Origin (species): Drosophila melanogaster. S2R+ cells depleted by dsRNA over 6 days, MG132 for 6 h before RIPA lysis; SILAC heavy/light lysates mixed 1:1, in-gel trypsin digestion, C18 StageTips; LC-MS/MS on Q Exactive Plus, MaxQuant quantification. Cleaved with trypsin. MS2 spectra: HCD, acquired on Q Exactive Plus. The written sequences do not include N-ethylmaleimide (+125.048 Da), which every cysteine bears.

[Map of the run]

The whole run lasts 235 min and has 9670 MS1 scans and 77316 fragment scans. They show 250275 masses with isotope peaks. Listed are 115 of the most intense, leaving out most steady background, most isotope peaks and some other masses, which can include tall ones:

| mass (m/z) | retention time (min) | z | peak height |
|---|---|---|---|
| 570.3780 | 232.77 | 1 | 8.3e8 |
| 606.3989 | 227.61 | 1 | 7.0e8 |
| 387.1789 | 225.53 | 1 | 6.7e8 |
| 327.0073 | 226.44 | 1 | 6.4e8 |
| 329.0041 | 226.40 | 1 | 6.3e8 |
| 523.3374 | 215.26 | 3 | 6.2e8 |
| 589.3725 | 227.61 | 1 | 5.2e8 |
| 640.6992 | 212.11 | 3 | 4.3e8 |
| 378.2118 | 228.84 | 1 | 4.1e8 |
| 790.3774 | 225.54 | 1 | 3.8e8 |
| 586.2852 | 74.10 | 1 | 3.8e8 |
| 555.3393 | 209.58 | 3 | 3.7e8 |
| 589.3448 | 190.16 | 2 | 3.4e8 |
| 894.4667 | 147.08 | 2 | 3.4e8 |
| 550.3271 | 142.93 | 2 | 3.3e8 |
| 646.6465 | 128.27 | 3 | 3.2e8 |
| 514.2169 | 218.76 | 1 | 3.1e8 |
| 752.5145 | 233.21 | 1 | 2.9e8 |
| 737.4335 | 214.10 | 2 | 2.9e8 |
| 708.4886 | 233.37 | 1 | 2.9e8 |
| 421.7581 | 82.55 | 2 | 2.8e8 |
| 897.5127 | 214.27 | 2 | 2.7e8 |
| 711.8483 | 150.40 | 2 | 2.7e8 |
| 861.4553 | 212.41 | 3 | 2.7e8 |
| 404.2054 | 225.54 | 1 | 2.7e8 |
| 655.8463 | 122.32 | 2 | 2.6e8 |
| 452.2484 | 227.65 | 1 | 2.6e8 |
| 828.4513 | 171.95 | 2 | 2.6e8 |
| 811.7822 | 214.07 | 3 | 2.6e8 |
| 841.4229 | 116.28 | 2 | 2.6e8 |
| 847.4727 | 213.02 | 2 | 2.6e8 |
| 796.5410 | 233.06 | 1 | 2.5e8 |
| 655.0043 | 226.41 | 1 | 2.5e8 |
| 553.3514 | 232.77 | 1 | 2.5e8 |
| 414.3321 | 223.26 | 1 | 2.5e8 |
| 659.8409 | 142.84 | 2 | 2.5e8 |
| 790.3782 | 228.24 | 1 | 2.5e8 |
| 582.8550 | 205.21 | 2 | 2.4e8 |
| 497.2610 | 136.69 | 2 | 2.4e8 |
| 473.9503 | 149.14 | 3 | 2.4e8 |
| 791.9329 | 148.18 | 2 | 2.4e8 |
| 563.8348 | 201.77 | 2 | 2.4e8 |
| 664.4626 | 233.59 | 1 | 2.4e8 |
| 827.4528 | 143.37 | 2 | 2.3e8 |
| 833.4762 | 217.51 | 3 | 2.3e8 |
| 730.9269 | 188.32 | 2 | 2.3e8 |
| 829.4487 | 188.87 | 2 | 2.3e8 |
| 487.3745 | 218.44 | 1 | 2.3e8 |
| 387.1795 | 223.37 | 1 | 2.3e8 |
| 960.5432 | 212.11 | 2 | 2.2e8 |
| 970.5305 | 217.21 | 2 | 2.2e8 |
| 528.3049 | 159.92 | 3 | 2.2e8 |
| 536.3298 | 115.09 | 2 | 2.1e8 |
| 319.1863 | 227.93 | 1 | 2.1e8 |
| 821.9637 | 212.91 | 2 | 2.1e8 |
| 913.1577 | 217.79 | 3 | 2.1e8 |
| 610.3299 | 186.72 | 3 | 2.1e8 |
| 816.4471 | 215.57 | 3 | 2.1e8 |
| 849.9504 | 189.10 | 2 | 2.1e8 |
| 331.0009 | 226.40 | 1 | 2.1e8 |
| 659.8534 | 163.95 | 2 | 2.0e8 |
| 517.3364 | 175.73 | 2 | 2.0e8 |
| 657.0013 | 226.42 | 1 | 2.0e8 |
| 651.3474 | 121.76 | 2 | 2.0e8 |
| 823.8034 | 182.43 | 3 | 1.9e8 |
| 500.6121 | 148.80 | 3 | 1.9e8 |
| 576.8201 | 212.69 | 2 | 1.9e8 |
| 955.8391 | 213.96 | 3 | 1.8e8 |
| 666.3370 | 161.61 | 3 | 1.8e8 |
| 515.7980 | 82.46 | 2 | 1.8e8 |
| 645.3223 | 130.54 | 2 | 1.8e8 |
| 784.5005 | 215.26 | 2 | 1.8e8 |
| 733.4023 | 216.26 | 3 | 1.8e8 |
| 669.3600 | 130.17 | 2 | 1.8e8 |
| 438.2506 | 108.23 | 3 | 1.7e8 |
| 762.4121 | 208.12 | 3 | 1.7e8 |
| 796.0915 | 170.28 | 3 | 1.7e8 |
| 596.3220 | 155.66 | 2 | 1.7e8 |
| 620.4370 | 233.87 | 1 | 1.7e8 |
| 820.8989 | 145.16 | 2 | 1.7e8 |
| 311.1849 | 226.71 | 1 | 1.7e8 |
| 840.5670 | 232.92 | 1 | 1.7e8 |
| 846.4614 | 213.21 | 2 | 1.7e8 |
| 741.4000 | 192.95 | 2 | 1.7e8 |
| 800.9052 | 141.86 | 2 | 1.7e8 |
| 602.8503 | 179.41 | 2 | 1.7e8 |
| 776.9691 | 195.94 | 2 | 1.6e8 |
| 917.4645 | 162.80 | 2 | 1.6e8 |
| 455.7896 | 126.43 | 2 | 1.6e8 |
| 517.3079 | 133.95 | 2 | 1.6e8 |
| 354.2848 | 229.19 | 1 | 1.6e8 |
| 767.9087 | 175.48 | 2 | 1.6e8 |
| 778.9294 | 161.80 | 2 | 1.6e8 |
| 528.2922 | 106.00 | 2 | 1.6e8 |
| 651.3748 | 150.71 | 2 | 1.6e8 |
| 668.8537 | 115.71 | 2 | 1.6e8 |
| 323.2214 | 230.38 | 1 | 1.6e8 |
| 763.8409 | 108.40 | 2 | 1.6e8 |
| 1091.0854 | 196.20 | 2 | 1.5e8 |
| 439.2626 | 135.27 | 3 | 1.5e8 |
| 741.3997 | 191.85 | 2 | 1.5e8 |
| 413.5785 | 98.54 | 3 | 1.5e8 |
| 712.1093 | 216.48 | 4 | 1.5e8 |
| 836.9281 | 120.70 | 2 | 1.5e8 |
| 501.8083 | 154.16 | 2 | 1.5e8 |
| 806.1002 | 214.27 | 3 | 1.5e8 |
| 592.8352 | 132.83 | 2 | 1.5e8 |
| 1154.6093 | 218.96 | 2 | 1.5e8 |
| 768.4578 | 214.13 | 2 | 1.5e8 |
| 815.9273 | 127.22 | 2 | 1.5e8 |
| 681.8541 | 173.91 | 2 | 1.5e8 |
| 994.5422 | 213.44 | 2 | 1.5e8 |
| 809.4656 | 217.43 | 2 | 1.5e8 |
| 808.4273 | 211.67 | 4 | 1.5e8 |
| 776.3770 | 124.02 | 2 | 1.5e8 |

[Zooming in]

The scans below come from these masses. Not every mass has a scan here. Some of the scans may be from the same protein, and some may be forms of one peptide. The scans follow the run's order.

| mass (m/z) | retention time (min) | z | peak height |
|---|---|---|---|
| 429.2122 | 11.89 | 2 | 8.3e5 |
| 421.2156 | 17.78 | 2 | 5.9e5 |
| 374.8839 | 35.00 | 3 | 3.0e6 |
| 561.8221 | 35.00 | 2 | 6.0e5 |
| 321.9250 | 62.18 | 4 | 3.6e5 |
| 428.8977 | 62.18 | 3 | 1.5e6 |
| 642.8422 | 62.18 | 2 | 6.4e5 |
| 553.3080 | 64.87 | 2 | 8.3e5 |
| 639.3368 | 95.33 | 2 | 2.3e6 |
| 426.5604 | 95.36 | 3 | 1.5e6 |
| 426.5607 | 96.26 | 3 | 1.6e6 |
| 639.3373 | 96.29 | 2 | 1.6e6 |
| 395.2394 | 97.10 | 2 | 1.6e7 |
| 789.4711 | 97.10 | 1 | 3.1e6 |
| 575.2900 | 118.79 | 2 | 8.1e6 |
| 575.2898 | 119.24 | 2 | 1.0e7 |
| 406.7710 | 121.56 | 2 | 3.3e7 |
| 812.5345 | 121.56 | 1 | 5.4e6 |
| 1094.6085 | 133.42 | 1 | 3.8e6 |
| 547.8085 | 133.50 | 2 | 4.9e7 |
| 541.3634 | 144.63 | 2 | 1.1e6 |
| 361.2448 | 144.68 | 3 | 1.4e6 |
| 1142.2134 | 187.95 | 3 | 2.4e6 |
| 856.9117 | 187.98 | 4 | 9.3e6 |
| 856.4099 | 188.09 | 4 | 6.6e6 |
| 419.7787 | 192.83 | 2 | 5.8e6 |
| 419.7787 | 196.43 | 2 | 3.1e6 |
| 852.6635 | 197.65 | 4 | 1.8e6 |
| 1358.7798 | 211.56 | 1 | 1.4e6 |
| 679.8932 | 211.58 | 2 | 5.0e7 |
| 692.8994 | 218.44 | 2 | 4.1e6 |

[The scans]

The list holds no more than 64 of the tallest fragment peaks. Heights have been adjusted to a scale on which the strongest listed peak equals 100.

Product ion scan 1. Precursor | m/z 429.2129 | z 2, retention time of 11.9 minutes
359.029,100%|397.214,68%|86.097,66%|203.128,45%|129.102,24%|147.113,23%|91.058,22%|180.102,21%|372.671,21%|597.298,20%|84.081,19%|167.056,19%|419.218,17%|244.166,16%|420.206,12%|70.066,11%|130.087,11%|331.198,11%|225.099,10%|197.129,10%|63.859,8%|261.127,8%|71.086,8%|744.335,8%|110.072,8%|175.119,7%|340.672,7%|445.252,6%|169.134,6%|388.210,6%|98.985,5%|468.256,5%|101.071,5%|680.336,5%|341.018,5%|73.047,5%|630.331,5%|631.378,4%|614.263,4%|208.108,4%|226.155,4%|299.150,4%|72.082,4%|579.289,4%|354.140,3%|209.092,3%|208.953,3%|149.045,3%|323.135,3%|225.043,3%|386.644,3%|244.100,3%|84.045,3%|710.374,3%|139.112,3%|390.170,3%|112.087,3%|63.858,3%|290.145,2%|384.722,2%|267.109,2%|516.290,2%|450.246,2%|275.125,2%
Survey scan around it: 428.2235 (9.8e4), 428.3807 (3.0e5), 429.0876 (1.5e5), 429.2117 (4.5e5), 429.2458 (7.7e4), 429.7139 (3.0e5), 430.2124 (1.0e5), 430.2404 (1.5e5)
ID: LM(+15.99)EHSPK
Reliability: 99%
Other contenders: none close
Protein: Secretory 24CD, isoform C (Sec24CD, M9PC99)
Labelled peaks:
m/z 397.214: precursor-CH4SO++
m/z 86.097: imm L/I
m/z 129.102: y1-H2O
m/z 147.113: y1
m/z 372.671: y6++
m/z 597.298: y5
m/z 84.081: imm K-NH3
m/z 244.166: y2
m/z 420.206: precursor-H2O++
m/z 70.066: imm P
m/z 130.087: y1-NH3
m/z 331.198: y3
m/z 197.129: b2-CH4SO
m/z 261.127: b2
m/z 744.335: y6
m/z 110.072: imm H
m/z 340.672: y6-CH4SO++
m/z 468.256: y4
m/z 680.336: y6-CH4SO
m/z 614.263: b5
m/z 226.155: y2-H2O
m/z 299.150: y5++
m/z 579.289: y5-H2O
m/z 354.140: int. EHS
m/z 84.045: imm E-H2O
m/z 390.170: b3
m/z 290.145: y5-H2O++
m/z 450.246: y4-H2O

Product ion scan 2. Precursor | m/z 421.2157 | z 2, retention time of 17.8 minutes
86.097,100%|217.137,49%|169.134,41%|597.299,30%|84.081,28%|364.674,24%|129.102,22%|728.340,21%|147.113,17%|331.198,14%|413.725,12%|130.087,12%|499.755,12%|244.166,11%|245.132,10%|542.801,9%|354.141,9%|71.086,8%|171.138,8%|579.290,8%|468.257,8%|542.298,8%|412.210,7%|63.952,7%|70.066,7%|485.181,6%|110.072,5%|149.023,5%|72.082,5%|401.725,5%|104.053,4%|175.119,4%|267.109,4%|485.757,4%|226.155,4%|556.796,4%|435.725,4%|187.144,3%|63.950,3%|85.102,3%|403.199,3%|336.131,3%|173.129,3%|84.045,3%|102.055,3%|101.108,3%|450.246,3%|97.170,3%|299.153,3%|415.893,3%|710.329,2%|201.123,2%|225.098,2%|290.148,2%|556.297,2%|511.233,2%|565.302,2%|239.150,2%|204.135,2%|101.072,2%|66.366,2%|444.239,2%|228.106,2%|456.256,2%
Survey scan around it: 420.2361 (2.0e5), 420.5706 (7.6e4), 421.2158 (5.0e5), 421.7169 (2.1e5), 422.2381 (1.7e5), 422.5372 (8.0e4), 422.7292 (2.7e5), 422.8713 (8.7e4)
Against scan 1, the neutral mass is about 15.99 Da lighter. Shared peaks include that scan's y1, y2, y3, y4, y5 and y5++. Shifted by that mass, divided by the ion's charge: scan 1's b2 to 245.132, y6 to 728.340, y6++ to 364.674.
ID: LMEHSPK
Reliability: 99%
Other contenders: none close
Protein: Secretory 24CD, isoform C (Sec24CD, M9PC99)
Labelled peaks:
m/z 86.097: imm L/I
m/z 217.137: a2
m/z 597.299: y5
m/z 84.081: imm K-NH3
m/z 364.674: y6++
m/z 129.102: y1-H2O
m/z 728.340: y6
m/z 147.113: y1
m/z 331.198: y3
m/z 130.087: y1-NH3
m/z 244.166: y2
m/z 245.132: b2
m/z 354.141: int. EHS
m/z 579.290: y5-H2O
m/z 468.257: y4
m/z 412.210: precursor-H2O++
m/z 70.066: imm P
m/z 485.181: int. MEHS
m/z 110.072: imm H
m/z 104.053: imm M
m/z 267.109: int. EH
m/z 226.155: y2-H2O
m/z 336.131: int. EHS-H2O
m/z 84.045: imm E-H2O
m/z 102.055: imm E
m/z 101.108: imm K
m/z 450.246: y4-H2O
m/z 299.153: y5++
m/z 710.329: y6-H2O
m/z 225.098: int. HS
m/z 290.148: y5-H2O++
m/z 511.233: b4

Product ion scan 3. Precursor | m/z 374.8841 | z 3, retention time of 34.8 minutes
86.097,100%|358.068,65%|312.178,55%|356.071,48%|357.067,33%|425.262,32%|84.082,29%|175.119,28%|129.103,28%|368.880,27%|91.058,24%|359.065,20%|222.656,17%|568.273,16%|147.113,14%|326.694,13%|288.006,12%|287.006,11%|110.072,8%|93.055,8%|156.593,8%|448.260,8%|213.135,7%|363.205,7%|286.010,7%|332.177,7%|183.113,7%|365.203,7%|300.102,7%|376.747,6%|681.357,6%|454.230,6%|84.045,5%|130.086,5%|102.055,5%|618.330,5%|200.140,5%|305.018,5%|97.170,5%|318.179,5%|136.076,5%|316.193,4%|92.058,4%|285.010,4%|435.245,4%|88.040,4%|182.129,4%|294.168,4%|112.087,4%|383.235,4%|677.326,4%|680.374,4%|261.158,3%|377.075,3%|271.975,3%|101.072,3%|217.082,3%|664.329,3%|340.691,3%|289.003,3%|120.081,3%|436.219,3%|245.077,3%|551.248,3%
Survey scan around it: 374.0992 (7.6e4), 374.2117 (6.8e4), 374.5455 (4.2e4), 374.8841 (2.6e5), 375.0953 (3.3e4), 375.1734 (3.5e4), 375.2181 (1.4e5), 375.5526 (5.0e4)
ID: QVKDNLIHR
Reliability: 99%
Other contenders: none close
Protein: Secretory 24CD, isoform C (Sec24CD, M9PC99)
Labelled peaks:
m/z 86.097: imm L/I
m/z 312.178: y2
m/z 425.262: y3
m/z 84.082: imm K-NH3
m/z 175.119: y1
m/z 368.880: precursor-H2O+++
m/z 568.273: b5-NH3
m/z 110.072: imm H
m/z 156.593: y2++
m/z 448.260: y7++
m/z 213.135: y3++
m/z 681.357: b6-NH3
m/z 454.230: b4-NH3
m/z 84.045: imm Q-NH3
m/z 200.140: a2
m/z 88.040: imm D
m/z 294.168: y2-H2O
m/z 112.087: imm R-NH3
m/z 680.374: b6-H2O
m/z 101.072: a1
m/z 340.691: b6-H2O++

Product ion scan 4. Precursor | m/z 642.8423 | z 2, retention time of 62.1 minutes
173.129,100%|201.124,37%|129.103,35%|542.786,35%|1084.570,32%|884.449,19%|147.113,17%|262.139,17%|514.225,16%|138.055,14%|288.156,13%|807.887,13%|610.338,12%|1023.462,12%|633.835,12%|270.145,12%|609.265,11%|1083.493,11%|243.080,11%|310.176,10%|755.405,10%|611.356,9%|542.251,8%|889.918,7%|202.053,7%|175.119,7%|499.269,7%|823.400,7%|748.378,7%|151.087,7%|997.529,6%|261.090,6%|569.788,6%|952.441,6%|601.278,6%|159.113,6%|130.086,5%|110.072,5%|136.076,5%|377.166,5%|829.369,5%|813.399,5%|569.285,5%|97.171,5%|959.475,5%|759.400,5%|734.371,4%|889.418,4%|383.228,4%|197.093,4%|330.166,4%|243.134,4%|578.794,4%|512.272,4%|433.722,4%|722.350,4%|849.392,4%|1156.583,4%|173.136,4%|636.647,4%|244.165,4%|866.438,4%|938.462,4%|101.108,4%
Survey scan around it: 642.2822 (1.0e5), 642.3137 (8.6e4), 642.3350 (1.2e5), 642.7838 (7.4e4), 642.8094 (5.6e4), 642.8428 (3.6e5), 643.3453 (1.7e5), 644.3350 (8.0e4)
ID: SISIEIKHDDK
Reliability: 99%
Other contenders: none close
Protein: Secretory 24CD, isoform C (Sec24CD, M9PC99)
Labelled peaks:
m/z 173.129: a2
m/z 201.124: b2
m/z 129.103: y1-H2O
m/z 542.786: y9++
m/z 1084.570: y9
m/z 884.449: y7
m/z 147.113: y1
m/z 262.139: y2
m/z 514.225: y4
m/z 288.156: b3
m/z 633.835: precursor-H2O++
m/z 270.145: b3-H2O
m/z 755.405: y6
m/z 499.269: y8++
m/z 997.529: y8
m/z 569.788: b10++
m/z 130.086: y1-NH3
m/z 110.072: imm H
m/z 377.166: y3
m/z 383.228: b4-H2O
m/z 330.166: int. SIE
m/z 243.134: int. IE
m/z 512.272: b9++
m/z 433.722: y7-H2O++
m/z 866.438: y7-H2O
m/z 101.108: imm K

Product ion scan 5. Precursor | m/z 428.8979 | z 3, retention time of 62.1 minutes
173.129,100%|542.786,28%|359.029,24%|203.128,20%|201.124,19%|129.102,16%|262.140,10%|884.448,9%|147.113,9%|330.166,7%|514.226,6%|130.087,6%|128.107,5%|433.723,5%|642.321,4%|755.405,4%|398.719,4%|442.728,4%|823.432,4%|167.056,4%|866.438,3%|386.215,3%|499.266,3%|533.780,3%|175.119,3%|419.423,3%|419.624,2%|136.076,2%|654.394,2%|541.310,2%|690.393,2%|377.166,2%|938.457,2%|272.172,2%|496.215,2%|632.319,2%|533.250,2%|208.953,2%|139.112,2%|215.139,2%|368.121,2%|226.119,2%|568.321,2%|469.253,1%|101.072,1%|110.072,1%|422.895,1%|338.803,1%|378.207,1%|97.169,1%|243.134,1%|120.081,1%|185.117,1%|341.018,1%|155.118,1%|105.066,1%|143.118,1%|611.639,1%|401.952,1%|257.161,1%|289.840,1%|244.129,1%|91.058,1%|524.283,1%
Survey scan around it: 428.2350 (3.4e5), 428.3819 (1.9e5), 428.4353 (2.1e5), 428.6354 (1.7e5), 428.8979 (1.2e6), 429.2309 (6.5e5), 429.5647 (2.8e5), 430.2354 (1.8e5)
Same neutral mass as scan 4, in a different charge state and at about the same time. The peaks in common include that scan's y1, y2, y3, y4, y6, y7, y8++ and y9++.
ID: SISIEIKHDDK
Reliability: 99%
Other contenders: none close
Protein: Secretory 24CD, isoform C (Sec24CD, M9PC99)
Labelled peaks:
m/z 173.129: a2
m/z 542.786: y9++
m/z 201.124: b2
m/z 129.102: y1-H2O
m/z 262.140: y2
m/z 884.448: y7
m/z 147.113: y1
m/z 330.166: int. SIE
m/z 514.226: y4
m/z 130.087: y1-NH3
m/z 433.723: y7-H2O++
m/z 642.321: y5
m/z 755.405: y6
m/z 442.728: y7++
m/z 866.438: y7-H2O
m/z 499.266: y8++
m/z 533.780: y9-H2O++
m/z 377.166: y3
m/z 496.215: y4-H2O
m/z 215.139: int. IE-CO
m/z 368.121: int. HDD
m/z 110.072: imm H
m/z 422.895: precursor-H2O+++
m/z 378.207: y6++
m/z 243.134: int. IE
m/z 244.129: y2-H2O
Looks chimeric with: KGQNLLVM(+15.99)PNR (3+, m/z 429.24): y1 175.119, y3 386.215, y4 533.250, b5 541.310, y5 632.319, b6 654.394

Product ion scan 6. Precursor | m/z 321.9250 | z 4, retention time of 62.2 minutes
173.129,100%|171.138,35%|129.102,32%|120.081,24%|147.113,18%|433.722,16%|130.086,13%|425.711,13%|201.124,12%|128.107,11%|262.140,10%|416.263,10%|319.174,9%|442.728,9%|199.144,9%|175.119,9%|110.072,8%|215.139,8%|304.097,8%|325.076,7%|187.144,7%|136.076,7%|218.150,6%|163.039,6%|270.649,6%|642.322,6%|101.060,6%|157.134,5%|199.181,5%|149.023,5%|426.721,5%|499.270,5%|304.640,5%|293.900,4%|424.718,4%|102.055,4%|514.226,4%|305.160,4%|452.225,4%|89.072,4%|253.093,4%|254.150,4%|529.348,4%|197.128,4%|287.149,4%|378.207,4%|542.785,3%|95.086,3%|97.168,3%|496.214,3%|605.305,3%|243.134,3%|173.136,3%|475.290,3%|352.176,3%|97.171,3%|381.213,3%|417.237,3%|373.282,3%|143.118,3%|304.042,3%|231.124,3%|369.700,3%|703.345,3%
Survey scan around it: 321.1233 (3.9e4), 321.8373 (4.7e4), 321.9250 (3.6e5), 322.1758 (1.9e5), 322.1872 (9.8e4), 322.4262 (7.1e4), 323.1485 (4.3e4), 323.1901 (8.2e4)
The same neutral mass as scan 4, at another charge and at about the same time. Recurring here: that scan's b2, y1, y2, y4, y8++ and y9++.
ID: SISIEIKHDDK
Reliability: 99%
Other contenders: none close
Protein: Secretory 24CD, isoform C (Sec24CD, M9PC99)
Labelled peaks:
m/z 173.129: a2
m/z 129.102: y1-H2O
m/z 147.113: y1
m/z 433.722: y7-H2O++
m/z 130.086: y1-NH3
m/z 201.124: b2
m/z 262.140: y2
m/z 442.728: y7++
m/z 110.072: imm H
m/z 642.322: y5
m/z 499.270: y8++
m/z 102.055: imm E
m/z 514.226: y4
m/z 378.207: y6++
m/z 542.785: y9++
m/z 496.214: y4-H2O

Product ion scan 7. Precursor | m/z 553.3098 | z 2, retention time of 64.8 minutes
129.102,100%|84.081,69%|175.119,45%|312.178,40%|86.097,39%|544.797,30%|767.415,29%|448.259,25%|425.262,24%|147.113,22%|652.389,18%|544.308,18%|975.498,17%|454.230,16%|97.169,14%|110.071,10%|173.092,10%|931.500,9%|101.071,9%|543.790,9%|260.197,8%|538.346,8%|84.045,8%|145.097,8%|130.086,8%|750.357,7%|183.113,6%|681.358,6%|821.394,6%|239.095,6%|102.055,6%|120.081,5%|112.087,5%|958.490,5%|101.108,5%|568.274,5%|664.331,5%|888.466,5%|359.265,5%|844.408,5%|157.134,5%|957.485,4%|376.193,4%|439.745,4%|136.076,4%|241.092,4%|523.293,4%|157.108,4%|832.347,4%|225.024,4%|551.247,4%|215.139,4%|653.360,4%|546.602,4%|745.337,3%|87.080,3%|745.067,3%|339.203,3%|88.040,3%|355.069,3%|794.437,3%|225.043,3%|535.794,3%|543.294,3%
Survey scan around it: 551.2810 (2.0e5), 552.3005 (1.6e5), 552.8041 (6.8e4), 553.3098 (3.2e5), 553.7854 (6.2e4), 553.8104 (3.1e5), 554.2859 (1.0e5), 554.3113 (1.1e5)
Against scan 3, the neutral mass is about 17.03 Da lighter. Shared peaks include scan 3's y1, y2, y3 and y7++.
ID: (-17.03)-QVKDNLIHR
Reliability: 99%
Other contenders: none close
Protein: Secretory 24CD, isoform C (Sec24CD, M9PC99)
Labelled peaks:
m/z 84.081: imm K-NH3
m/z 175.119: y1
m/z 312.178: y2
m/z 86.097: imm L/I
m/z 544.797: precursor-NH3++
m/z 767.415: y6
m/z 448.259: y7++
m/z 425.262: y3
m/z 652.389: y5
m/z 544.308: precursor-H2O++
m/z 454.230: b4
m/z 110.071: imm H
m/z 931.500: b8
m/z 101.071: imm Q
m/z 538.346: y4
m/z 84.045: a1
m/z 183.113: a2
m/z 681.358: b6
m/z 112.087: imm R-NH3
m/z 101.108: imm K
m/z 568.274: b5
m/z 664.331: b6-NH3
m/z 439.745: y7-NH3++
m/z 157.108: y1-H2O
m/z 551.247: b5-NH3
m/z 653.360: a6
m/z 339.203: b3
m/z 88.040: imm D
m/z 794.437: b7
Looks chimeric with: KSADVEDVIK (2+, m/z 552.30): y1 147.113, y2 260.197, y3 359.265, b7 745.337, b8 844.408, y8 888.466, b9 957.485, y9 975.498

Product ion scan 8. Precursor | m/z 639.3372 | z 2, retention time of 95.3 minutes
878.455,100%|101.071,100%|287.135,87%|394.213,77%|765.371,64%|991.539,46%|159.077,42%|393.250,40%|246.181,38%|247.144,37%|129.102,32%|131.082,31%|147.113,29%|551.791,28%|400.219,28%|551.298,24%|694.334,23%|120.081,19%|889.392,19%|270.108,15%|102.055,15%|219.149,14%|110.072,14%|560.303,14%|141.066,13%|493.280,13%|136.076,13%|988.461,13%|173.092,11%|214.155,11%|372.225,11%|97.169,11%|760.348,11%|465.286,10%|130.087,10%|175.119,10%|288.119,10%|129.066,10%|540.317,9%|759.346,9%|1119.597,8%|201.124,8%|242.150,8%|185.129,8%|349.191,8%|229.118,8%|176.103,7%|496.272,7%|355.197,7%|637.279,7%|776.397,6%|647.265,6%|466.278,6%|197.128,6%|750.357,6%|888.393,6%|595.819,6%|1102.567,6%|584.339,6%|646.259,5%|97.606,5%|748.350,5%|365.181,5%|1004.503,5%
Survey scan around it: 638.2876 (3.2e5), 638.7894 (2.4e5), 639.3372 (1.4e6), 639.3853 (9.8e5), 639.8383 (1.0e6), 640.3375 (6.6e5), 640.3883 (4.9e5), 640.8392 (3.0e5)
ID: SAQILACYRK
Reliability: 99%
Other contenders: none close
Protein: Secretory 24CD, isoform C (Sec24CD, M9PC99)
Labelled peaks:
m/z 878.455: y6
m/z 101.071: imm Q
m/z 287.135: b3
m/z 765.371: y5
m/z 991.539: y7
m/z 159.077: b2
m/z 129.102: y1-H2O
m/z 131.082: a2
m/z 147.113: y1
m/z 551.791: y8-NH3++
m/z 400.219: b4
m/z 694.334: y4
m/z 270.108: b3-NH3
m/z 560.303: y8++
m/z 141.066: b2-H2O
m/z 136.076: imm Y
m/z 214.155: int. QI-CO
m/z 372.225: a4
m/z 130.087: y1-NH3
m/z 1119.597: y8
m/z 242.150: int. QI
m/z 185.129: int. LA
m/z 496.272: y7++
m/z 466.278: y3
m/z 595.819: y9++
m/z 1102.567: y8-NH3
m/z 584.339: b6
m/z 748.350: y5-NH3

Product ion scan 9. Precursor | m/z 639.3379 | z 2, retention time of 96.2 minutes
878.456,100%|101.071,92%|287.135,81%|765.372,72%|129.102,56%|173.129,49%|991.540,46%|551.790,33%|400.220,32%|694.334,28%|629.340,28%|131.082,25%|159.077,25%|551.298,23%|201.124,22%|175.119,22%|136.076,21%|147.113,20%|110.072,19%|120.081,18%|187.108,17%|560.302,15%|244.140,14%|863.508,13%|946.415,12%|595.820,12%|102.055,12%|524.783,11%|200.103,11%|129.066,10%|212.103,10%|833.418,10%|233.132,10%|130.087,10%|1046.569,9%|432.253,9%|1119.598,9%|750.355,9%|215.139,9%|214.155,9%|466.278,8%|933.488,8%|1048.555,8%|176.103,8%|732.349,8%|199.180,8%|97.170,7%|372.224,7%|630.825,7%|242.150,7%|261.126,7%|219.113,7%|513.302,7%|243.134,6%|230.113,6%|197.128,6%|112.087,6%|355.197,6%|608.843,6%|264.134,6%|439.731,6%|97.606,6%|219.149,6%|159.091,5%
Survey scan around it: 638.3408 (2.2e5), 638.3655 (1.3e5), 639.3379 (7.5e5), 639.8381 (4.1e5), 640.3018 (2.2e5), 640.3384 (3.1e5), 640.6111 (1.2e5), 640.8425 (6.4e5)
The same precursor as scan 8. Recurring here: that scan's y3, y4, y5, y6, y7, y8, y8++ and y9++.
ID: SAQILACYRK
Reliability: 99%
Other contenders: none close
Protein: Secretory 24CD, isoform C (Sec24CD, M9PC99)
Labelled peaks:
m/z 878.456: y6
m/z 101.071: imm Q
m/z 287.135: b3
m/z 765.372: y5
m/z 129.102: y1-H2O
m/z 991.540: y7
m/z 551.790: y8-NH3++
m/z 400.220: b4
m/z 694.334: y4
m/z 131.082: a2
m/z 159.077: b2
m/z 136.076: imm Y
m/z 147.113: y1
m/z 560.302: y8++
m/z 595.820: y9++
m/z 200.103: int. AQ
m/z 130.087: y1-NH3
m/z 1119.598: y8
m/z 214.155: int. QI-CO
m/z 466.278: y3
m/z 372.224: a4
m/z 630.825: precursor-NH3++
m/z 242.150: int. QI
m/z 513.302: b5
m/z 112.087: imm R-NH3
m/z 439.731: y6++

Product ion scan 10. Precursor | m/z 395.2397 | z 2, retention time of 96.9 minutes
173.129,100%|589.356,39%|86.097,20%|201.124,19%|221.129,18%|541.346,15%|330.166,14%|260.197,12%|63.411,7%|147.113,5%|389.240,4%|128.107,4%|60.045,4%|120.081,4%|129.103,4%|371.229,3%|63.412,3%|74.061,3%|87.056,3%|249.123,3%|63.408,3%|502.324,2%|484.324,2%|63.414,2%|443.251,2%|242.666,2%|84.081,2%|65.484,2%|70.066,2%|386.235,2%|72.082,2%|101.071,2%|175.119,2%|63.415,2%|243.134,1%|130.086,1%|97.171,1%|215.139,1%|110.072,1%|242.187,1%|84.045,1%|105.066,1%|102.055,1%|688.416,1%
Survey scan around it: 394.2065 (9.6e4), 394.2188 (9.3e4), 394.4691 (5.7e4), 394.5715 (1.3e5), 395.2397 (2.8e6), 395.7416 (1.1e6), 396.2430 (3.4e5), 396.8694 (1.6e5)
Against scan 4, the neutral mass is about 495.21 Da lighter. The peaks in common include scan 4's b2 and y1. Shifted by that mass: scan 4's y6 to 260.197 (y2 here), y7 to 389.240 (y3 here), y8 to 502.324 (y4 here), y9 to 589.356 (y5 here).
ID: SISIEIK
Reliability: 98%
Other contenders: none close
Protein: Secretory 24CD, isoform C (Sec24CD, M9PC99)
Labelled peaks:
m/z 173.129: a2
m/z 589.356: y5
m/z 86.097: imm L/I
m/z 201.124: b2
m/z 330.166: int. SIE
m/z 260.197: y2
m/z 147.113: y1
m/z 389.240: y3
m/z 60.045: a1
m/z 129.103: y1-H2O
m/z 371.229: y3-H2O
m/z 502.324: y4
m/z 443.251: int. ISIE
m/z 84.081: imm K-NH3
m/z 386.235: precursor-H2O++
m/z 243.134: int. IE
m/z 130.086: y1-NH3
m/z 215.139: int. IE-CO
m/z 242.187: y2-H2O
m/z 84.045: imm E-H2O
m/z 102.055: imm E

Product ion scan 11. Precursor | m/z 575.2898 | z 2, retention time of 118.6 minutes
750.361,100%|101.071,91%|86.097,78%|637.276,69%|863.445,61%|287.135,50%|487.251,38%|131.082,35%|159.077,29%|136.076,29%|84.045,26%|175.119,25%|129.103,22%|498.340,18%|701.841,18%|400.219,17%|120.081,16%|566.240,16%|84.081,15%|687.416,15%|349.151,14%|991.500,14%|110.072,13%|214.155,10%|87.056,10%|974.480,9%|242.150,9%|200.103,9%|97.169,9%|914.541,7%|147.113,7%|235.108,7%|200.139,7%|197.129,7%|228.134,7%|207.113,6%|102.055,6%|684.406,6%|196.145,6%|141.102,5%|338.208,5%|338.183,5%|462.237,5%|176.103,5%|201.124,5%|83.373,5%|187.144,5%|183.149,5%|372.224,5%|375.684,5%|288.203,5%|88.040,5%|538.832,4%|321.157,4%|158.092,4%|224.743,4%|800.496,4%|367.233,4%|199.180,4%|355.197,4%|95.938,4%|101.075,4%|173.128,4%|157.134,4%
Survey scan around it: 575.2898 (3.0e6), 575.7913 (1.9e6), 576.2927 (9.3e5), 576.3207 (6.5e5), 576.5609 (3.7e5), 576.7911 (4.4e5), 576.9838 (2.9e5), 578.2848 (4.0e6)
Against scan 8, the neutral mass is about 128.09 Da lighter. Shared peaks include scan 8's b2, b3 and b4. Shifted by that mass: scan 8's y3 to 338.183 (y2 here), y4 to 566.240 (y3 here), y5 to 637.276 (y4 here), y6 to 750.361 (y5 here), y7 to 863.445 (y6 here).
ID: SAQILACYR
Reliability: 99%
Other contenders: none close
Protein: Secretory 24CD, isoform C (Sec24CD, M9PC99)
Labelled peaks:
m/z 750.361: y5
m/z 101.071: imm Q
m/z 86.097: imm L/I
m/z 637.276: y4
m/z 863.445: y6
m/z 287.135: b3
m/z 131.082: a2
m/z 159.077: b2
m/z 136.076: imm Y
m/z 84.045: imm Q-NH3
m/z 175.119: y1
m/z 400.219: b4
m/z 566.240: y3
m/z 991.500: y7
m/z 214.155: int. QI-CO
m/z 974.480: y7-NH3
m/z 242.150: int. QI
m/z 200.103: int. AQ
m/z 338.183: y2
m/z 372.224: a4
m/z 375.684: y5++
m/z 321.157: y2-NH3
m/z 158.092: y1-NH3

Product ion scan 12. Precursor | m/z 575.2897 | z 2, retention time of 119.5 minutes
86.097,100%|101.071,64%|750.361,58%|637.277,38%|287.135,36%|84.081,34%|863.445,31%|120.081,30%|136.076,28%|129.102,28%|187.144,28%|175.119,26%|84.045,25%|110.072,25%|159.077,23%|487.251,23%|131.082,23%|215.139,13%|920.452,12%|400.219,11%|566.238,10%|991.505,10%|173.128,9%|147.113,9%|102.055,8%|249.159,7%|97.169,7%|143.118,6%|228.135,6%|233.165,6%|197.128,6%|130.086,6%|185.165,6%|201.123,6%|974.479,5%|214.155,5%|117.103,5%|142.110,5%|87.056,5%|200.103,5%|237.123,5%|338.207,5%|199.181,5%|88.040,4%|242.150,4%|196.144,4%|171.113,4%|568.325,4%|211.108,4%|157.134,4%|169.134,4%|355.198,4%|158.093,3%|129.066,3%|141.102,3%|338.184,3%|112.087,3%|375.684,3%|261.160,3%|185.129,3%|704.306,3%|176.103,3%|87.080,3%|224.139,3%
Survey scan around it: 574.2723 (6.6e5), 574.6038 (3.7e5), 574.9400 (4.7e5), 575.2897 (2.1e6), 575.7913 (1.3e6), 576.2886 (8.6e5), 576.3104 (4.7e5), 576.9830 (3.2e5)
The same precursor as scan 11. Recurring here: that scan's y1, y2, y3, y4, y5, y5++, y6 and y7.
ID: SAQILACYR
Reliability: 99%
Other contenders: none close
Protein: Secretory 24CD, isoform C (Sec24CD, M9PC99)
Labelled peaks:
m/z 86.097: imm L/I
m/z 101.071: imm Q
m/z 750.361: y5
m/z 637.277: y4
m/z 287.135: b3
m/z 863.445: y6
m/z 136.076: imm Y
m/z 175.119: y1
m/z 84.045: imm Q-NH3
m/z 159.077: b2
m/z 131.082: a2
m/z 400.219: b4
m/z 566.238: y3
m/z 991.505: y7
m/z 974.479: y7-NH3
m/z 214.155: int. QI-CO
m/z 200.103: int. AQ
m/z 242.150: int. QI
m/z 157.134: int. LA-CO
m/z 158.093: y1-NH3
m/z 338.184: y2
m/z 112.087: imm R-NH3
m/z 375.684: y5++
m/z 185.129: int. LA

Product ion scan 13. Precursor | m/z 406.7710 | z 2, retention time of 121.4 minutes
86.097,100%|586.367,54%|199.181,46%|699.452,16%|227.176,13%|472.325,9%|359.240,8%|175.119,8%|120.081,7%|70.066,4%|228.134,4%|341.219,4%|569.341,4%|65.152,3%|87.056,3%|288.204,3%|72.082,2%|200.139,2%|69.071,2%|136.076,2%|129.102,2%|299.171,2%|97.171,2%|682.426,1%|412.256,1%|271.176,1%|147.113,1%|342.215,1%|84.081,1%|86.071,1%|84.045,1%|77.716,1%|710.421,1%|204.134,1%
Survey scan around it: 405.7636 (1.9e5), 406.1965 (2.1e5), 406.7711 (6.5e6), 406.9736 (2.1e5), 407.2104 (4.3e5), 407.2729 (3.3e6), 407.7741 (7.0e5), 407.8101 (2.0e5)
ID: ILNLALR
Reliability: 98%
Other contenders: none close
Protein: Secretory 24CD, isoform C (Sec24CD, M9PC99)
Labelled peaks:
m/z 86.097: imm L/I
m/z 586.367: y5
m/z 199.181: a2
m/z 699.452: y6
m/z 227.176: b2
m/z 472.325: y4
m/z 359.240: y3
m/z 175.119: y1
m/z 228.134: int. LN
m/z 341.219: b3
m/z 569.341: y5-NH3
m/z 87.056: imm N
m/z 288.204: y2
m/z 200.139: int. LN-CO
m/z 299.171: int. NLA
m/z 682.426: y6-NH3
m/z 412.256: int. LNLA
m/z 271.176: y2-NH3
m/z 342.215: y3-NH3

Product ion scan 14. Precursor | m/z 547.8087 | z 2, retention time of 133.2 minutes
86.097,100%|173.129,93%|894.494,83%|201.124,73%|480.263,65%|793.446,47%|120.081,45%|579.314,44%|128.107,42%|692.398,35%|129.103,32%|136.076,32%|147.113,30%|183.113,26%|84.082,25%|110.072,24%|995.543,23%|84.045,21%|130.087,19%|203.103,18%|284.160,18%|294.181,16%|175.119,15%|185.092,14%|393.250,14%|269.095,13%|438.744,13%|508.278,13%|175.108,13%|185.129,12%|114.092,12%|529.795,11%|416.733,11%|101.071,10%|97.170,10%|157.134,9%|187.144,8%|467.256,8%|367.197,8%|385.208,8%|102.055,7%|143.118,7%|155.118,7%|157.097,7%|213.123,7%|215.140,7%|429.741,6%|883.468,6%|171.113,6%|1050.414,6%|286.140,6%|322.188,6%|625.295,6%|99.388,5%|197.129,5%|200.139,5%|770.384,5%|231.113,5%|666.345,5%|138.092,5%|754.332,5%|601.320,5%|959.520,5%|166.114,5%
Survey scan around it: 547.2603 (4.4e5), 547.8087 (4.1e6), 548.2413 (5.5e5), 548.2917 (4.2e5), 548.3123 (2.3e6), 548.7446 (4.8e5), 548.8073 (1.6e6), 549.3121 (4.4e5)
ID: VTTTIADVFK
Reliability: 99%
Other contenders: none close
Protein: Secretory 24CD, isoform C (Sec24CD, M9PC99)
Labelled peaks:
m/z 86.097: imm L/I
m/z 173.129: a2
m/z 894.494: y8
m/z 201.124: b2
m/z 793.446: y7
m/z 120.081: imm F
m/z 579.314: y5
m/z 692.398: y6
m/z 129.103: y1-H2O
m/z 147.113: y1
m/z 183.113: b2-H2O
m/z 84.082: imm K-NH3
m/z 995.543: y9
m/z 130.087: y1-NH3
m/z 203.103: int. TT
m/z 284.160: b3-H2O
m/z 294.181: y2
m/z 185.092: int. TT-H2O
m/z 393.250: y3
m/z 438.744: y8-H2O++
m/z 508.278: y4
m/z 175.108: int. TT-CO
m/z 185.129: int. IA
m/z 157.134: int. IA-CO
m/z 187.144: int. TI-CO
m/z 385.208: b4-H2O
m/z 215.140: int. TI
m/z 286.140: int. ADV
m/z 197.129: int. TI-H2O

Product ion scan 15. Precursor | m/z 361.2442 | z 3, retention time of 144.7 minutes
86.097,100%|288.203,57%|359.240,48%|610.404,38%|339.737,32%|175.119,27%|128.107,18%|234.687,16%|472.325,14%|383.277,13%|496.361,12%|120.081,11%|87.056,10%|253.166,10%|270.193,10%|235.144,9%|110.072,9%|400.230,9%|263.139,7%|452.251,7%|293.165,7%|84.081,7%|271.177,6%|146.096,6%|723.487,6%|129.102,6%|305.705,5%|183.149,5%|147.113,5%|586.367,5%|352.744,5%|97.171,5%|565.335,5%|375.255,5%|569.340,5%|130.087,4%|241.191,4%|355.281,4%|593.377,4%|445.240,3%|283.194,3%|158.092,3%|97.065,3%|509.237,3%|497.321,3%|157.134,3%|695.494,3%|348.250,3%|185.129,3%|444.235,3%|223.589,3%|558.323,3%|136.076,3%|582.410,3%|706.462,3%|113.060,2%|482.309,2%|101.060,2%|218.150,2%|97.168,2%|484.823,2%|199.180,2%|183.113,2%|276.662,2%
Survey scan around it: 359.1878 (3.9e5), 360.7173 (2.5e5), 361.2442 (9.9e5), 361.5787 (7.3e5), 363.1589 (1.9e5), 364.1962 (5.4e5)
Against scan 13, the neutral mass is about 269.18 Da heavier. Shared peaks include scan 13's y1, y2, y3, y4 and y5. Moved by the same mass: that scan's b2 to 496.361 (b4 here), b3 to 610.404 (b5 here).
ID: LRILNLALR
Reliability: 99%
Other contenders: none close
Protein: Secretory 24CD, isoform C (Sec24CD, M9PC99)
Labelled peaks:
m/z 86.097: imm L/I
m/z 288.203: y2
m/z 359.240: y3
m/z 610.404: b5
m/z 175.119: y1
m/z 472.325: y4
m/z 383.277: b3
m/z 496.361: b4
m/z 87.056: imm N
m/z 253.166: b2-NH3
m/z 270.193: b2
m/z 271.177: y2-NH3
m/z 723.487: b6
m/z 305.705: b5++
m/z 586.367: y5
m/z 569.340: y5-NH3
m/z 355.281: a3
m/z 593.377: b5-NH3
m/z 158.092: y1-NH3
m/z 497.321: int. RILN
m/z 157.134: int. LA-CO
m/z 695.494: a6
m/z 185.129: int. LA
m/z 582.410: a5
m/z 706.462: b6-NH3
m/z 484.823: y8++

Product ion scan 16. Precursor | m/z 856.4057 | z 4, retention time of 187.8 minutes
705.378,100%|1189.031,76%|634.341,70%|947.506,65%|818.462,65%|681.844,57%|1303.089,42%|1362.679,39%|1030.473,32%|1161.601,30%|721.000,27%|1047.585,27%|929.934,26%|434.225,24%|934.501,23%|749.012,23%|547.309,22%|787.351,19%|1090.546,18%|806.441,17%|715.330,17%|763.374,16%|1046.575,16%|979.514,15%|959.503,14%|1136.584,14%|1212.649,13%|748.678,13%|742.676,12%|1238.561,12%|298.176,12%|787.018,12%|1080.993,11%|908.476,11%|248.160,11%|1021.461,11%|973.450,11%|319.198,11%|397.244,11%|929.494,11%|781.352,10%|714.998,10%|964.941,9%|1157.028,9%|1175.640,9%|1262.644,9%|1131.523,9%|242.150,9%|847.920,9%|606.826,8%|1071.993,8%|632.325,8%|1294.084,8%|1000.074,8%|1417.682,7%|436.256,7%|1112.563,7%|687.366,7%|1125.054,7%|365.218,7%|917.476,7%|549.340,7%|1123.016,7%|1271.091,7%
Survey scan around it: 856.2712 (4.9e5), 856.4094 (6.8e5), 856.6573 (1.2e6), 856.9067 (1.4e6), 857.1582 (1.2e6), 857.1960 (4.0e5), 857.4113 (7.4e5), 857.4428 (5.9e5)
ID: TSAGIRPTEFYGHFFM(+15.99)SNTTDVELASIDATK
Reliability: 90%
Other contenders: none close
Protein: Secretory 24CD, isoform C (Sec24CD, M9PC99)
Labelled peaks:
m/z 705.378: y7
m/z 1189.031: b21++
m/z 634.341: y6
m/z 947.506: y9
m/z 818.462: y8
m/z 1303.089: b23++
m/z 1030.473: b18++
m/z 1161.601: y11
m/z 721.000: b19+++
m/z 929.934: b16++
m/z 434.225: y4
m/z 547.309: y5
m/z 1046.575: y10
m/z 1238.561: b22++
m/z 1080.993: b19++
m/z 248.160: y2
m/z 1021.461: b18-H2O++
m/z 973.450: b17++
m/z 319.198: y3
m/z 929.494: y9-H2O
m/z 964.941: b17-NH3++
m/z 1262.644: y12
m/z 1131.523: b20++
m/z 242.150: int. AGI
m/z 1294.084: b23-H2O++
m/z 1417.682: b13
m/z 687.366: y7-H2O
m/z 1123.016: b20-NH3++

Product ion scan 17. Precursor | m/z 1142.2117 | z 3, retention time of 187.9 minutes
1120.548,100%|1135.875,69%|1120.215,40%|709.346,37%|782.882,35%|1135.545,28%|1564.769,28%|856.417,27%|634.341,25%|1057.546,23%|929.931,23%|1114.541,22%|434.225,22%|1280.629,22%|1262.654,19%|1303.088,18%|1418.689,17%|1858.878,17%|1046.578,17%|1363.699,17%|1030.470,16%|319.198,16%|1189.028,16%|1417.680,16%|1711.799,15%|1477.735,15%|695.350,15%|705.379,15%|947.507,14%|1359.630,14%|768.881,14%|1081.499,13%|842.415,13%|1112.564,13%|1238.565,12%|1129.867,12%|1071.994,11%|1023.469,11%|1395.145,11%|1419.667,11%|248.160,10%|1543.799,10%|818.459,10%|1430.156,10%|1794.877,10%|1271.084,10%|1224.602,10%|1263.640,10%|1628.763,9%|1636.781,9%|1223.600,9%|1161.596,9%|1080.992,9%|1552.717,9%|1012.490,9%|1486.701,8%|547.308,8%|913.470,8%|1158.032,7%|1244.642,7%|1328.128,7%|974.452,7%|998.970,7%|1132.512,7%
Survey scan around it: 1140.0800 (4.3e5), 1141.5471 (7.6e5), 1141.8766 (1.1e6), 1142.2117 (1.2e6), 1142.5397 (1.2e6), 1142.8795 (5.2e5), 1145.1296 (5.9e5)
ID: TSAGIRPTEFYGHFFM(+15.99)SNTTDVELASIDATK via the M+2 peak
Reliability: 99%
Other contenders: none close
Protein: Secretory 24CD, isoform C (Sec24CD, M9PC99)
Labelled peaks:
m/z 1120.548: precursor-CH4SO+++ M+1
m/z 1135.875: precursor-NH3+++
m/z 1120.215: precursor-CH4SO+++
m/z 709.346: b13++
m/z 782.882: b14++
m/z 1135.545: precursor-H2O+++
m/z 1564.769: b14
m/z 856.417: b15++
m/z 634.341: y6
m/z 929.931: b16++
m/z 434.225: y4
m/z 1280.629: b12
m/z 1262.654: y12
m/z 1303.088: b23++
m/z 1418.689: b13 M+1
m/z 1858.878: b16
m/z 1046.578: y10
m/z 1363.699: y13
m/z 1030.470: b18++
m/z 319.198: y3
m/z 1189.028: b21++
m/z 1417.680: b13
m/z 1477.735: y14
m/z 705.379: y7
m/z 947.507: y9
m/z 1359.630: b24++
m/z 1081.499: b19++ M+1
m/z 1238.565: b22++
m/z 1071.994: y19++
m/z 1395.145: b25++
m/z 248.160: y2
m/z 818.459: y8
m/z 1430.156: b26-NH3++
m/z 1794.877: y17-CH4SO
m/z 1224.602: b11 M+1
m/z 1223.600: b11
m/z 1161.596: y11
m/z 1080.992: b19++
m/z 1552.717: b28++
m/z 1486.701: b27-NH3++
m/z 547.308: y5
m/z 913.470: b9
m/z 1244.642: y12-H2O

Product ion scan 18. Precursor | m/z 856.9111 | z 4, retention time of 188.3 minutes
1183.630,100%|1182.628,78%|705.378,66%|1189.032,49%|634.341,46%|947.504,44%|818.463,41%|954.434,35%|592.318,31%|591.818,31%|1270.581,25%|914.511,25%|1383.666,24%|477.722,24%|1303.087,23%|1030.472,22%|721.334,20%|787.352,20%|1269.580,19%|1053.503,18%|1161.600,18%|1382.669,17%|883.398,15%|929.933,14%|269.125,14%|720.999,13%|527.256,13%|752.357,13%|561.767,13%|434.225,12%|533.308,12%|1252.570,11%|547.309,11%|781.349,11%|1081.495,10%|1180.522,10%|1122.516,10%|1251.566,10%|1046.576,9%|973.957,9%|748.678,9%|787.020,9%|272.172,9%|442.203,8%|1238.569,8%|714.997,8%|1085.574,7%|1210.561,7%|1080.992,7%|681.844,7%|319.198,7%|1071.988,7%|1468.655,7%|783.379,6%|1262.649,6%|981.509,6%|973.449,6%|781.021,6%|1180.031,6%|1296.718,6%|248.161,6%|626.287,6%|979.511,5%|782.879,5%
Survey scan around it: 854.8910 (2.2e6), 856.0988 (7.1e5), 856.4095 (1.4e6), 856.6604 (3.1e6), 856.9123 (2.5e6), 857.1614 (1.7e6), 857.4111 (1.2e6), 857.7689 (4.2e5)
ID: TSAGIRPTEFYGHFFM(+15.99)SNTTDVELASIDATK via the M+2 peak
Reliability: 75%
Other contenders: TSAGIRPTEFYGH(+15.99)FFMSNTTDVELASIDATK via the M+2 peak (15%); TSAGIRP(+15.99)TEFYGHFFMSNTTDVELASIDATK via the M+2 peak (5%)
The fragments leave the site open.
Protein: Secretory 24CD, isoform C (Sec24CD, M9PC99)
Labelled peaks for the first candidate:
m/z 705.378: y7
m/z 1189.032: b21++
m/z 634.341: y6
m/z 947.504: y9
m/z 818.463: y8
m/z 1303.087: b23++
m/z 1030.472: b18++
m/z 721.334: b19+++ M+1
m/z 1161.600: y11
m/z 929.933: b16++
m/z 720.999: b19+++
m/z 434.225: y4
m/z 547.309: y5
m/z 1081.495: b19++ M+1
m/z 1180.522: b21-NH3++
m/z 1122.516: b20-H2O++
m/z 1046.576: y10
m/z 973.957: b17++ M+1
m/z 1238.569: b22++
m/z 1080.992: b19++
m/z 319.198: y3
m/z 783.379: b14++ M+1
m/z 1262.649: y12
m/z 973.449: b17++
m/z 1180.031: b21-H2O++
m/z 248.161: y2
m/z 782.879: b14++

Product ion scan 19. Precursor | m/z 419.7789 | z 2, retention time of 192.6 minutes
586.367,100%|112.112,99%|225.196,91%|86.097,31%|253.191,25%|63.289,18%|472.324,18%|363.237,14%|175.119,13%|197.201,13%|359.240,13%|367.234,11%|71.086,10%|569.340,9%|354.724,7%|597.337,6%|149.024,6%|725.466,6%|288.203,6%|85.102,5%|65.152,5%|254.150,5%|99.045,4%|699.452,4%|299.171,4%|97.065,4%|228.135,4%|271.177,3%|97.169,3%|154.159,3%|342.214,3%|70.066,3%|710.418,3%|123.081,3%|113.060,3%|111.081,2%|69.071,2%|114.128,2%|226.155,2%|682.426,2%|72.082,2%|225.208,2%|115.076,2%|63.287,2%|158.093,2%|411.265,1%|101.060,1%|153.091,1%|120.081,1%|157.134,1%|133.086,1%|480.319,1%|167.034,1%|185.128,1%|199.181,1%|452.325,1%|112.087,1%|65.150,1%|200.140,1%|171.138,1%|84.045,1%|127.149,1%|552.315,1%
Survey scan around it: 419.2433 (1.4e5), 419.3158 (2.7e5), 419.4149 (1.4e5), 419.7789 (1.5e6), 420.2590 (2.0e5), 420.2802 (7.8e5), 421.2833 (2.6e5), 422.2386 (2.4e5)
Compared with scan 13, the neutral mass is about 26.02 Da heavier. Shared peaks include scan 13's y1, y2, y3, y4, y5 and y6. Moved by the same mass: scan 13's b2 to 253.191, b3 to 367.234.
ID: (+26.02)-ILNLALR
Reliability: 85%
Other contenders: none close
Protein: Secretory 24CD, isoform C (Sec24CD, M9PC99)
Labelled peaks:
m/z 586.367: y5
m/z 112.112: a1
m/z 225.196: a2
m/z 86.097: imm L/I
m/z 253.191: b2
m/z 472.324: y4
m/z 175.119: y1
m/z 359.240: y3
m/z 367.234: b3
m/z 569.340: y5-NH3
m/z 288.203: y2
m/z 699.452: y6
m/z 299.171: int. NLA
m/z 228.135: int. LN
m/z 271.177: y2-NH3
m/z 342.214: y3-NH3
m/z 682.426: y6-NH3
m/z 158.093: y1-NH3
m/z 411.265: precursor-NH3++
m/z 157.134: int. LA-CO
m/z 480.319: b4
m/z 185.128: int. LA
m/z 452.325: a4
m/z 112.087: imm R-NH3
m/z 200.140: int. LN-CO

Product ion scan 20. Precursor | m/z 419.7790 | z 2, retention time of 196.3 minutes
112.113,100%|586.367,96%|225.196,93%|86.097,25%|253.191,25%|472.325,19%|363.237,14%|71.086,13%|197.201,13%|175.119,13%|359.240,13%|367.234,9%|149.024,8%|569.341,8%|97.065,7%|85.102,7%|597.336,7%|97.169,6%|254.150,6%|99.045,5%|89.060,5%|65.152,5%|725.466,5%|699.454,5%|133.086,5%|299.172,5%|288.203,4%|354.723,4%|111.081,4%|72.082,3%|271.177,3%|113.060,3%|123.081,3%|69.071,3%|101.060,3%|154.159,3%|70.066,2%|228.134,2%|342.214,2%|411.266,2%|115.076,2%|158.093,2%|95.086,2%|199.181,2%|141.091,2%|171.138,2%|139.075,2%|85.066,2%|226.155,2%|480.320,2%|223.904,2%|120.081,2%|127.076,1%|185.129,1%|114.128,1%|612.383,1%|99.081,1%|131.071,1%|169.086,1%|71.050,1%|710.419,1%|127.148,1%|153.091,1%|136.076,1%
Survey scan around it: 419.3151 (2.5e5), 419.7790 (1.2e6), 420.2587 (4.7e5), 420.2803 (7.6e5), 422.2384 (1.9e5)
The same precursor as scan 19, but 4 min later. The peaks in common include that scan's b3, b4, y1, y2, y3, y4, y5 and y6.
ID: (+26.02)-ILNLALR
Reliability: 80%
Other contenders: none close
Protein: Secretory 24CD, isoform C (Sec24CD, M9PC99), if the peptide is right
Labelled peaks:
m/z 112.113: a1
m/z 586.367: y5
m/z 225.196: a2
m/z 86.097: imm L/I
m/z 253.191: b2
m/z 472.325: y4
m/z 175.119: y1
m/z 359.240: y3
m/z 367.234: b3
m/z 569.341: y5-NH3
m/z 699.454: y6
m/z 299.172: int. NLA
m/z 288.203: y2
m/z 271.177: y2-NH3
m/z 228.134: int. LN
m/z 342.214: y3-NH3
m/z 411.266: precursor-NH3++
m/z 158.093: y1-NH3
m/z 480.320: b4
m/z 185.129: int. LA

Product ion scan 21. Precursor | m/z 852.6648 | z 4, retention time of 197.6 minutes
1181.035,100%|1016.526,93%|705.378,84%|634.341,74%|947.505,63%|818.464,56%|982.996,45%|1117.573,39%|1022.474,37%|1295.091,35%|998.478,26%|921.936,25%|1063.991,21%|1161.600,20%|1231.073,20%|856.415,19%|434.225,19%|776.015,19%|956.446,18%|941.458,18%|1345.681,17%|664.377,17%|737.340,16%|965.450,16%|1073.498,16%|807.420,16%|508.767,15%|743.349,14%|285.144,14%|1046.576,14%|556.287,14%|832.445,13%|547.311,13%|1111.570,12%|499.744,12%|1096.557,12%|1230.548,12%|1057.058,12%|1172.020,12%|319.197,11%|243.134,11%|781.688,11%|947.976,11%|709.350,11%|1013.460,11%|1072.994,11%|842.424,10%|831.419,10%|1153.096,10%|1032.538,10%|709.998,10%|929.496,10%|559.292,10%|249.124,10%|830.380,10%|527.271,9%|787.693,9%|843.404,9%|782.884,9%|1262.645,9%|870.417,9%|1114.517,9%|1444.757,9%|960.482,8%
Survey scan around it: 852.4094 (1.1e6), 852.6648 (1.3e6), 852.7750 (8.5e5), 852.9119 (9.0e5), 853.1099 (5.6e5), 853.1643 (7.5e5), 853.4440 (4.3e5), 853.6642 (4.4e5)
ID: TSAGIRPTEFYGHFFMSNTTDVELASIDATK via the M+1 peak
Reliability: 98%
Other contenders: none close
Protein: Secretory 24CD, isoform C (Sec24CD, M9PC99)
Labelled peaks:
m/z 1181.035: b21++
m/z 705.378: y7
m/z 634.341: y6
m/z 947.505: y9
m/z 818.464: y8
m/z 1022.474: b18++
m/z 1295.091: b23++
m/z 921.936: b16++
m/z 1161.600: y11
m/z 856.415: b15++
m/z 434.225: y4
m/z 956.446: b17-H2O++
m/z 1345.681: y13-H2O
m/z 965.450: b17++
m/z 1073.498: b19++ M+1
m/z 1046.576: y10
m/z 547.311: y5
m/z 1172.020: b21-H2O++
m/z 319.197: y3
m/z 243.134: int. EL
m/z 709.350: b13++
m/z 1013.460: b18-H2O++
m/z 1072.994: b19++
m/z 929.496: y9-H2O
m/z 787.693: b21+++
m/z 782.884: b14++
m/z 1262.645: y12
m/z 1114.517: b20-H2O++

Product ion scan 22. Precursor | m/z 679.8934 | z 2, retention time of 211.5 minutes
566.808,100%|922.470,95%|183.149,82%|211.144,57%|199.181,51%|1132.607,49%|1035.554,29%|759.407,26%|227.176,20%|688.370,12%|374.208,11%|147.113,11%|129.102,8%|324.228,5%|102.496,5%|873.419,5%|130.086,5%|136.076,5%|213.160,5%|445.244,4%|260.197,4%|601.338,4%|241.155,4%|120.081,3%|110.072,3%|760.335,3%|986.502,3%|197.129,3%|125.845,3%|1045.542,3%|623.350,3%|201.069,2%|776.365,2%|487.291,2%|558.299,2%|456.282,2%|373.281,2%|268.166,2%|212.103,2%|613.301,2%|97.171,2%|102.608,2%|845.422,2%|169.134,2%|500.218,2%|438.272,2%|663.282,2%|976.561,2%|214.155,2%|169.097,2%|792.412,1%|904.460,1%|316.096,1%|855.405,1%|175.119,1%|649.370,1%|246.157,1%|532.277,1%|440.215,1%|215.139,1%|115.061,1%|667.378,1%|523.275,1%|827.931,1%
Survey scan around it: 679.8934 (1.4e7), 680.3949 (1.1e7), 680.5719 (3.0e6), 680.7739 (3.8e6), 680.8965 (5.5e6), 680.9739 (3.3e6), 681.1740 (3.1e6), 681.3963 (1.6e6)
ID: LLPLYASCLLK
Reliability: 99%
Other contenders: none close
Protein: Secretory 24CD, isoform C (Sec24CD, M9PC99)
Labelled peaks:
m/z 566.808: y9++
m/z 922.470: y7
m/z 183.149: int. LP-CO
m/z 211.144: int. LP
m/z 199.181: a2
m/z 1132.607: y9
m/z 1035.554: y8
m/z 759.407: y6
m/z 227.176: b2
m/z 688.370: y5
m/z 374.208: int. PLY
m/z 147.113: y1
m/z 129.102: y1-H2O
m/z 324.228: b3
m/z 130.086: y1-NH3
m/z 136.076: imm Y
m/z 445.244: int. PLYA
m/z 260.197: y2
m/z 601.338: y4
m/z 760.335: int. PLYASC
m/z 986.502: b8
m/z 623.350: y10++
m/z 487.291: int. LPLY
m/z 558.299: y9-NH3++
m/z 373.281: y3
m/z 500.218: int. ASCL
m/z 904.460: y7-H2O
m/z 316.096: int. SC
m/z 532.277: int. PLYAS

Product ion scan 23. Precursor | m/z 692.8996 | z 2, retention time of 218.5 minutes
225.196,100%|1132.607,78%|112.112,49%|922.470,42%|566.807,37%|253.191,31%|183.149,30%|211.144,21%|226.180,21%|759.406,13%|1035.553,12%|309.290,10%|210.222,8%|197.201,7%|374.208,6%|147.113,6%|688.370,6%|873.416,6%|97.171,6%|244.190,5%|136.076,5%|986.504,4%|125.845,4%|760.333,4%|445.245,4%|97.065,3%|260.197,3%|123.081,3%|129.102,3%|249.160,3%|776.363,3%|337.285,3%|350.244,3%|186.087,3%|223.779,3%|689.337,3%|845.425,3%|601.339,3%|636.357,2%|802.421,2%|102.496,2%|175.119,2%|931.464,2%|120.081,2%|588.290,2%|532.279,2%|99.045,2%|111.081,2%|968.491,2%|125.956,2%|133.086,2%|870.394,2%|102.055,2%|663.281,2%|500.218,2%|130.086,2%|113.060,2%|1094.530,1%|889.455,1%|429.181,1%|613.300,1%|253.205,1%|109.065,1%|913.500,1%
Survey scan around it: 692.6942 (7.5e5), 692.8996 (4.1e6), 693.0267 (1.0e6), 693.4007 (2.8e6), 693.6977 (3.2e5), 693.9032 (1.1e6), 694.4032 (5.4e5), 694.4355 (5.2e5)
Relative to scan 22, this peptide measures about 26.01 Da heavier. The peaks in common include that scan's y2, y4, y5, y6, y7, y8, y9 and y9++. Shifted by that mass: scan 22's b2 to 253.191, b3 to 350.244.
ID: (+26.02)-LLPLYASCLLK
Reliability: 55%
Other contenders: none close
Protein: Secretory 24CD, isoform C (Sec24CD, M9PC99), if the peptide is right
Labelled peaks:
m/z 225.196: a2
m/z 1132.607: y9
m/z 112.112: a1
m/z 922.470: y7
m/z 566.807: y9++
m/z 253.191: b2
m/z 183.149: int. LP-CO
m/z 211.144: int. LP
m/z 759.406: y6
m/z 1035.553: y8
m/z 374.208: int. PLY
m/z 147.113: y1
m/z 688.370: y5
m/z 136.076: imm Y
m/z 760.333: int. PLYASC
m/z 445.245: int. PLYA
m/z 260.197: y2
m/z 129.102: y1-H2O
m/z 350.244: b3
m/z 601.339: y4
m/z 532.279: int. PLYAS
m/z 500.218: int. ASCL
m/z 130.086: y1-NH3
m/z 429.181: int. SCL

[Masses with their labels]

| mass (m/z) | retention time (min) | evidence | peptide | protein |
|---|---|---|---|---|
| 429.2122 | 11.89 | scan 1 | LM(+15.99)EHSPK | Sec24CD |
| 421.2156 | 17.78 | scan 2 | LMEHSPK | Sec24CD |
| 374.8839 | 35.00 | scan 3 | QVKDNLIHR | Sec24CD |
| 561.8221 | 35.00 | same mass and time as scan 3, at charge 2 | QVKDNLIHR | Sec24CD |
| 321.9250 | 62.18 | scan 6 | SISIEIKHDDK | Sec24CD |
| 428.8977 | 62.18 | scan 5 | SISIEIKHDDK | Sec24CD |
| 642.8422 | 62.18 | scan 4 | SISIEIKHDDK | Sec24CD |
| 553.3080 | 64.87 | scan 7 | (-17.03)-QVKDNLIHR | Sec24CD |
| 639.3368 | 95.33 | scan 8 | SAQILACYRK | Sec24CD |
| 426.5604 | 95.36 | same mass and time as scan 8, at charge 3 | SAQILACYRK | Sec24CD |
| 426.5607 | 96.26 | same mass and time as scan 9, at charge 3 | SAQILACYRK | Sec24CD |
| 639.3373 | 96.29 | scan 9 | SAQILACYRK | Sec24CD |
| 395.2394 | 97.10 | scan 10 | SISIEIK | Sec24CD |
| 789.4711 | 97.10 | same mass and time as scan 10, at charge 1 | SISIEIK | Sec24CD |
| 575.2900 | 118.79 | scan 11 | SAQILACYR | Sec24CD |
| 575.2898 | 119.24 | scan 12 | SAQILACYR | Sec24CD |
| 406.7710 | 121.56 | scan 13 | ILNLALR | Sec24CD |
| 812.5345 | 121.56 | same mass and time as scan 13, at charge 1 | ILNLALR | Sec24CD |
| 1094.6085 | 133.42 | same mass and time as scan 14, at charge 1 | VTTTIADVFK | Sec24CD |
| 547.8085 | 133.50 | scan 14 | VTTTIADVFK | Sec24CD |
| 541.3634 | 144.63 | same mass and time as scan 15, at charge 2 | LRILNLALR | Sec24CD |
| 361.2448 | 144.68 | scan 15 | LRILNLALR | Sec24CD |
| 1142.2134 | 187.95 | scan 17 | TSAGIRPTEFYGHFFM(+15.99)SNTTDVELASIDATK via the M+2 peak | Sec24CD |
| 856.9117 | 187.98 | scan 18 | TSAGIRPTEFYGHFFM(+15.99)SNTTDVELASIDATK via the M+2 peak (site uncertain) | Sec24CD |
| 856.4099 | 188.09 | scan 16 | TSAGIRPTEFYGHFFM(+15.99)SNTTDVELASIDATK | Sec24CD |
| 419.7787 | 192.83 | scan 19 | (+26.02)-ILNLALR | Sec24CD |
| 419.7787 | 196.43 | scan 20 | (+26.02)-ILNLALR (uncertain) | Sec24CD, if the peptide is right |
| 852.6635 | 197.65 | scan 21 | TSAGIRPTEFYGHFFMSNTTDVELASIDATK via the M+1 peak | Sec24CD |
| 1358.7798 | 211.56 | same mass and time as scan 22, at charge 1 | LLPLYASCLLK | Sec24CD |
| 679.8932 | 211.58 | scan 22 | LLPLYASCLLK | Sec24CD |
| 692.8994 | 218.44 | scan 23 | (+26.02)-LLPLYASCLLK (uncertain) | Sec24CD, if the peptide is right |

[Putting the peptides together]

- Scans 1, 2, 3, 4, 5, 6, 7, 8, 9, 10, 11, 12, 13, 14, 15, 16, 17, 18, 19, 21 and 22: 11 peptides of Secretory 24CD, isoform C (Sec24CD, M9PC99). These scans cover residues 857-898, 922-940, 959-984 and 1003-1013 of its 1231 residues. Scans 20 and 23 may belong here too.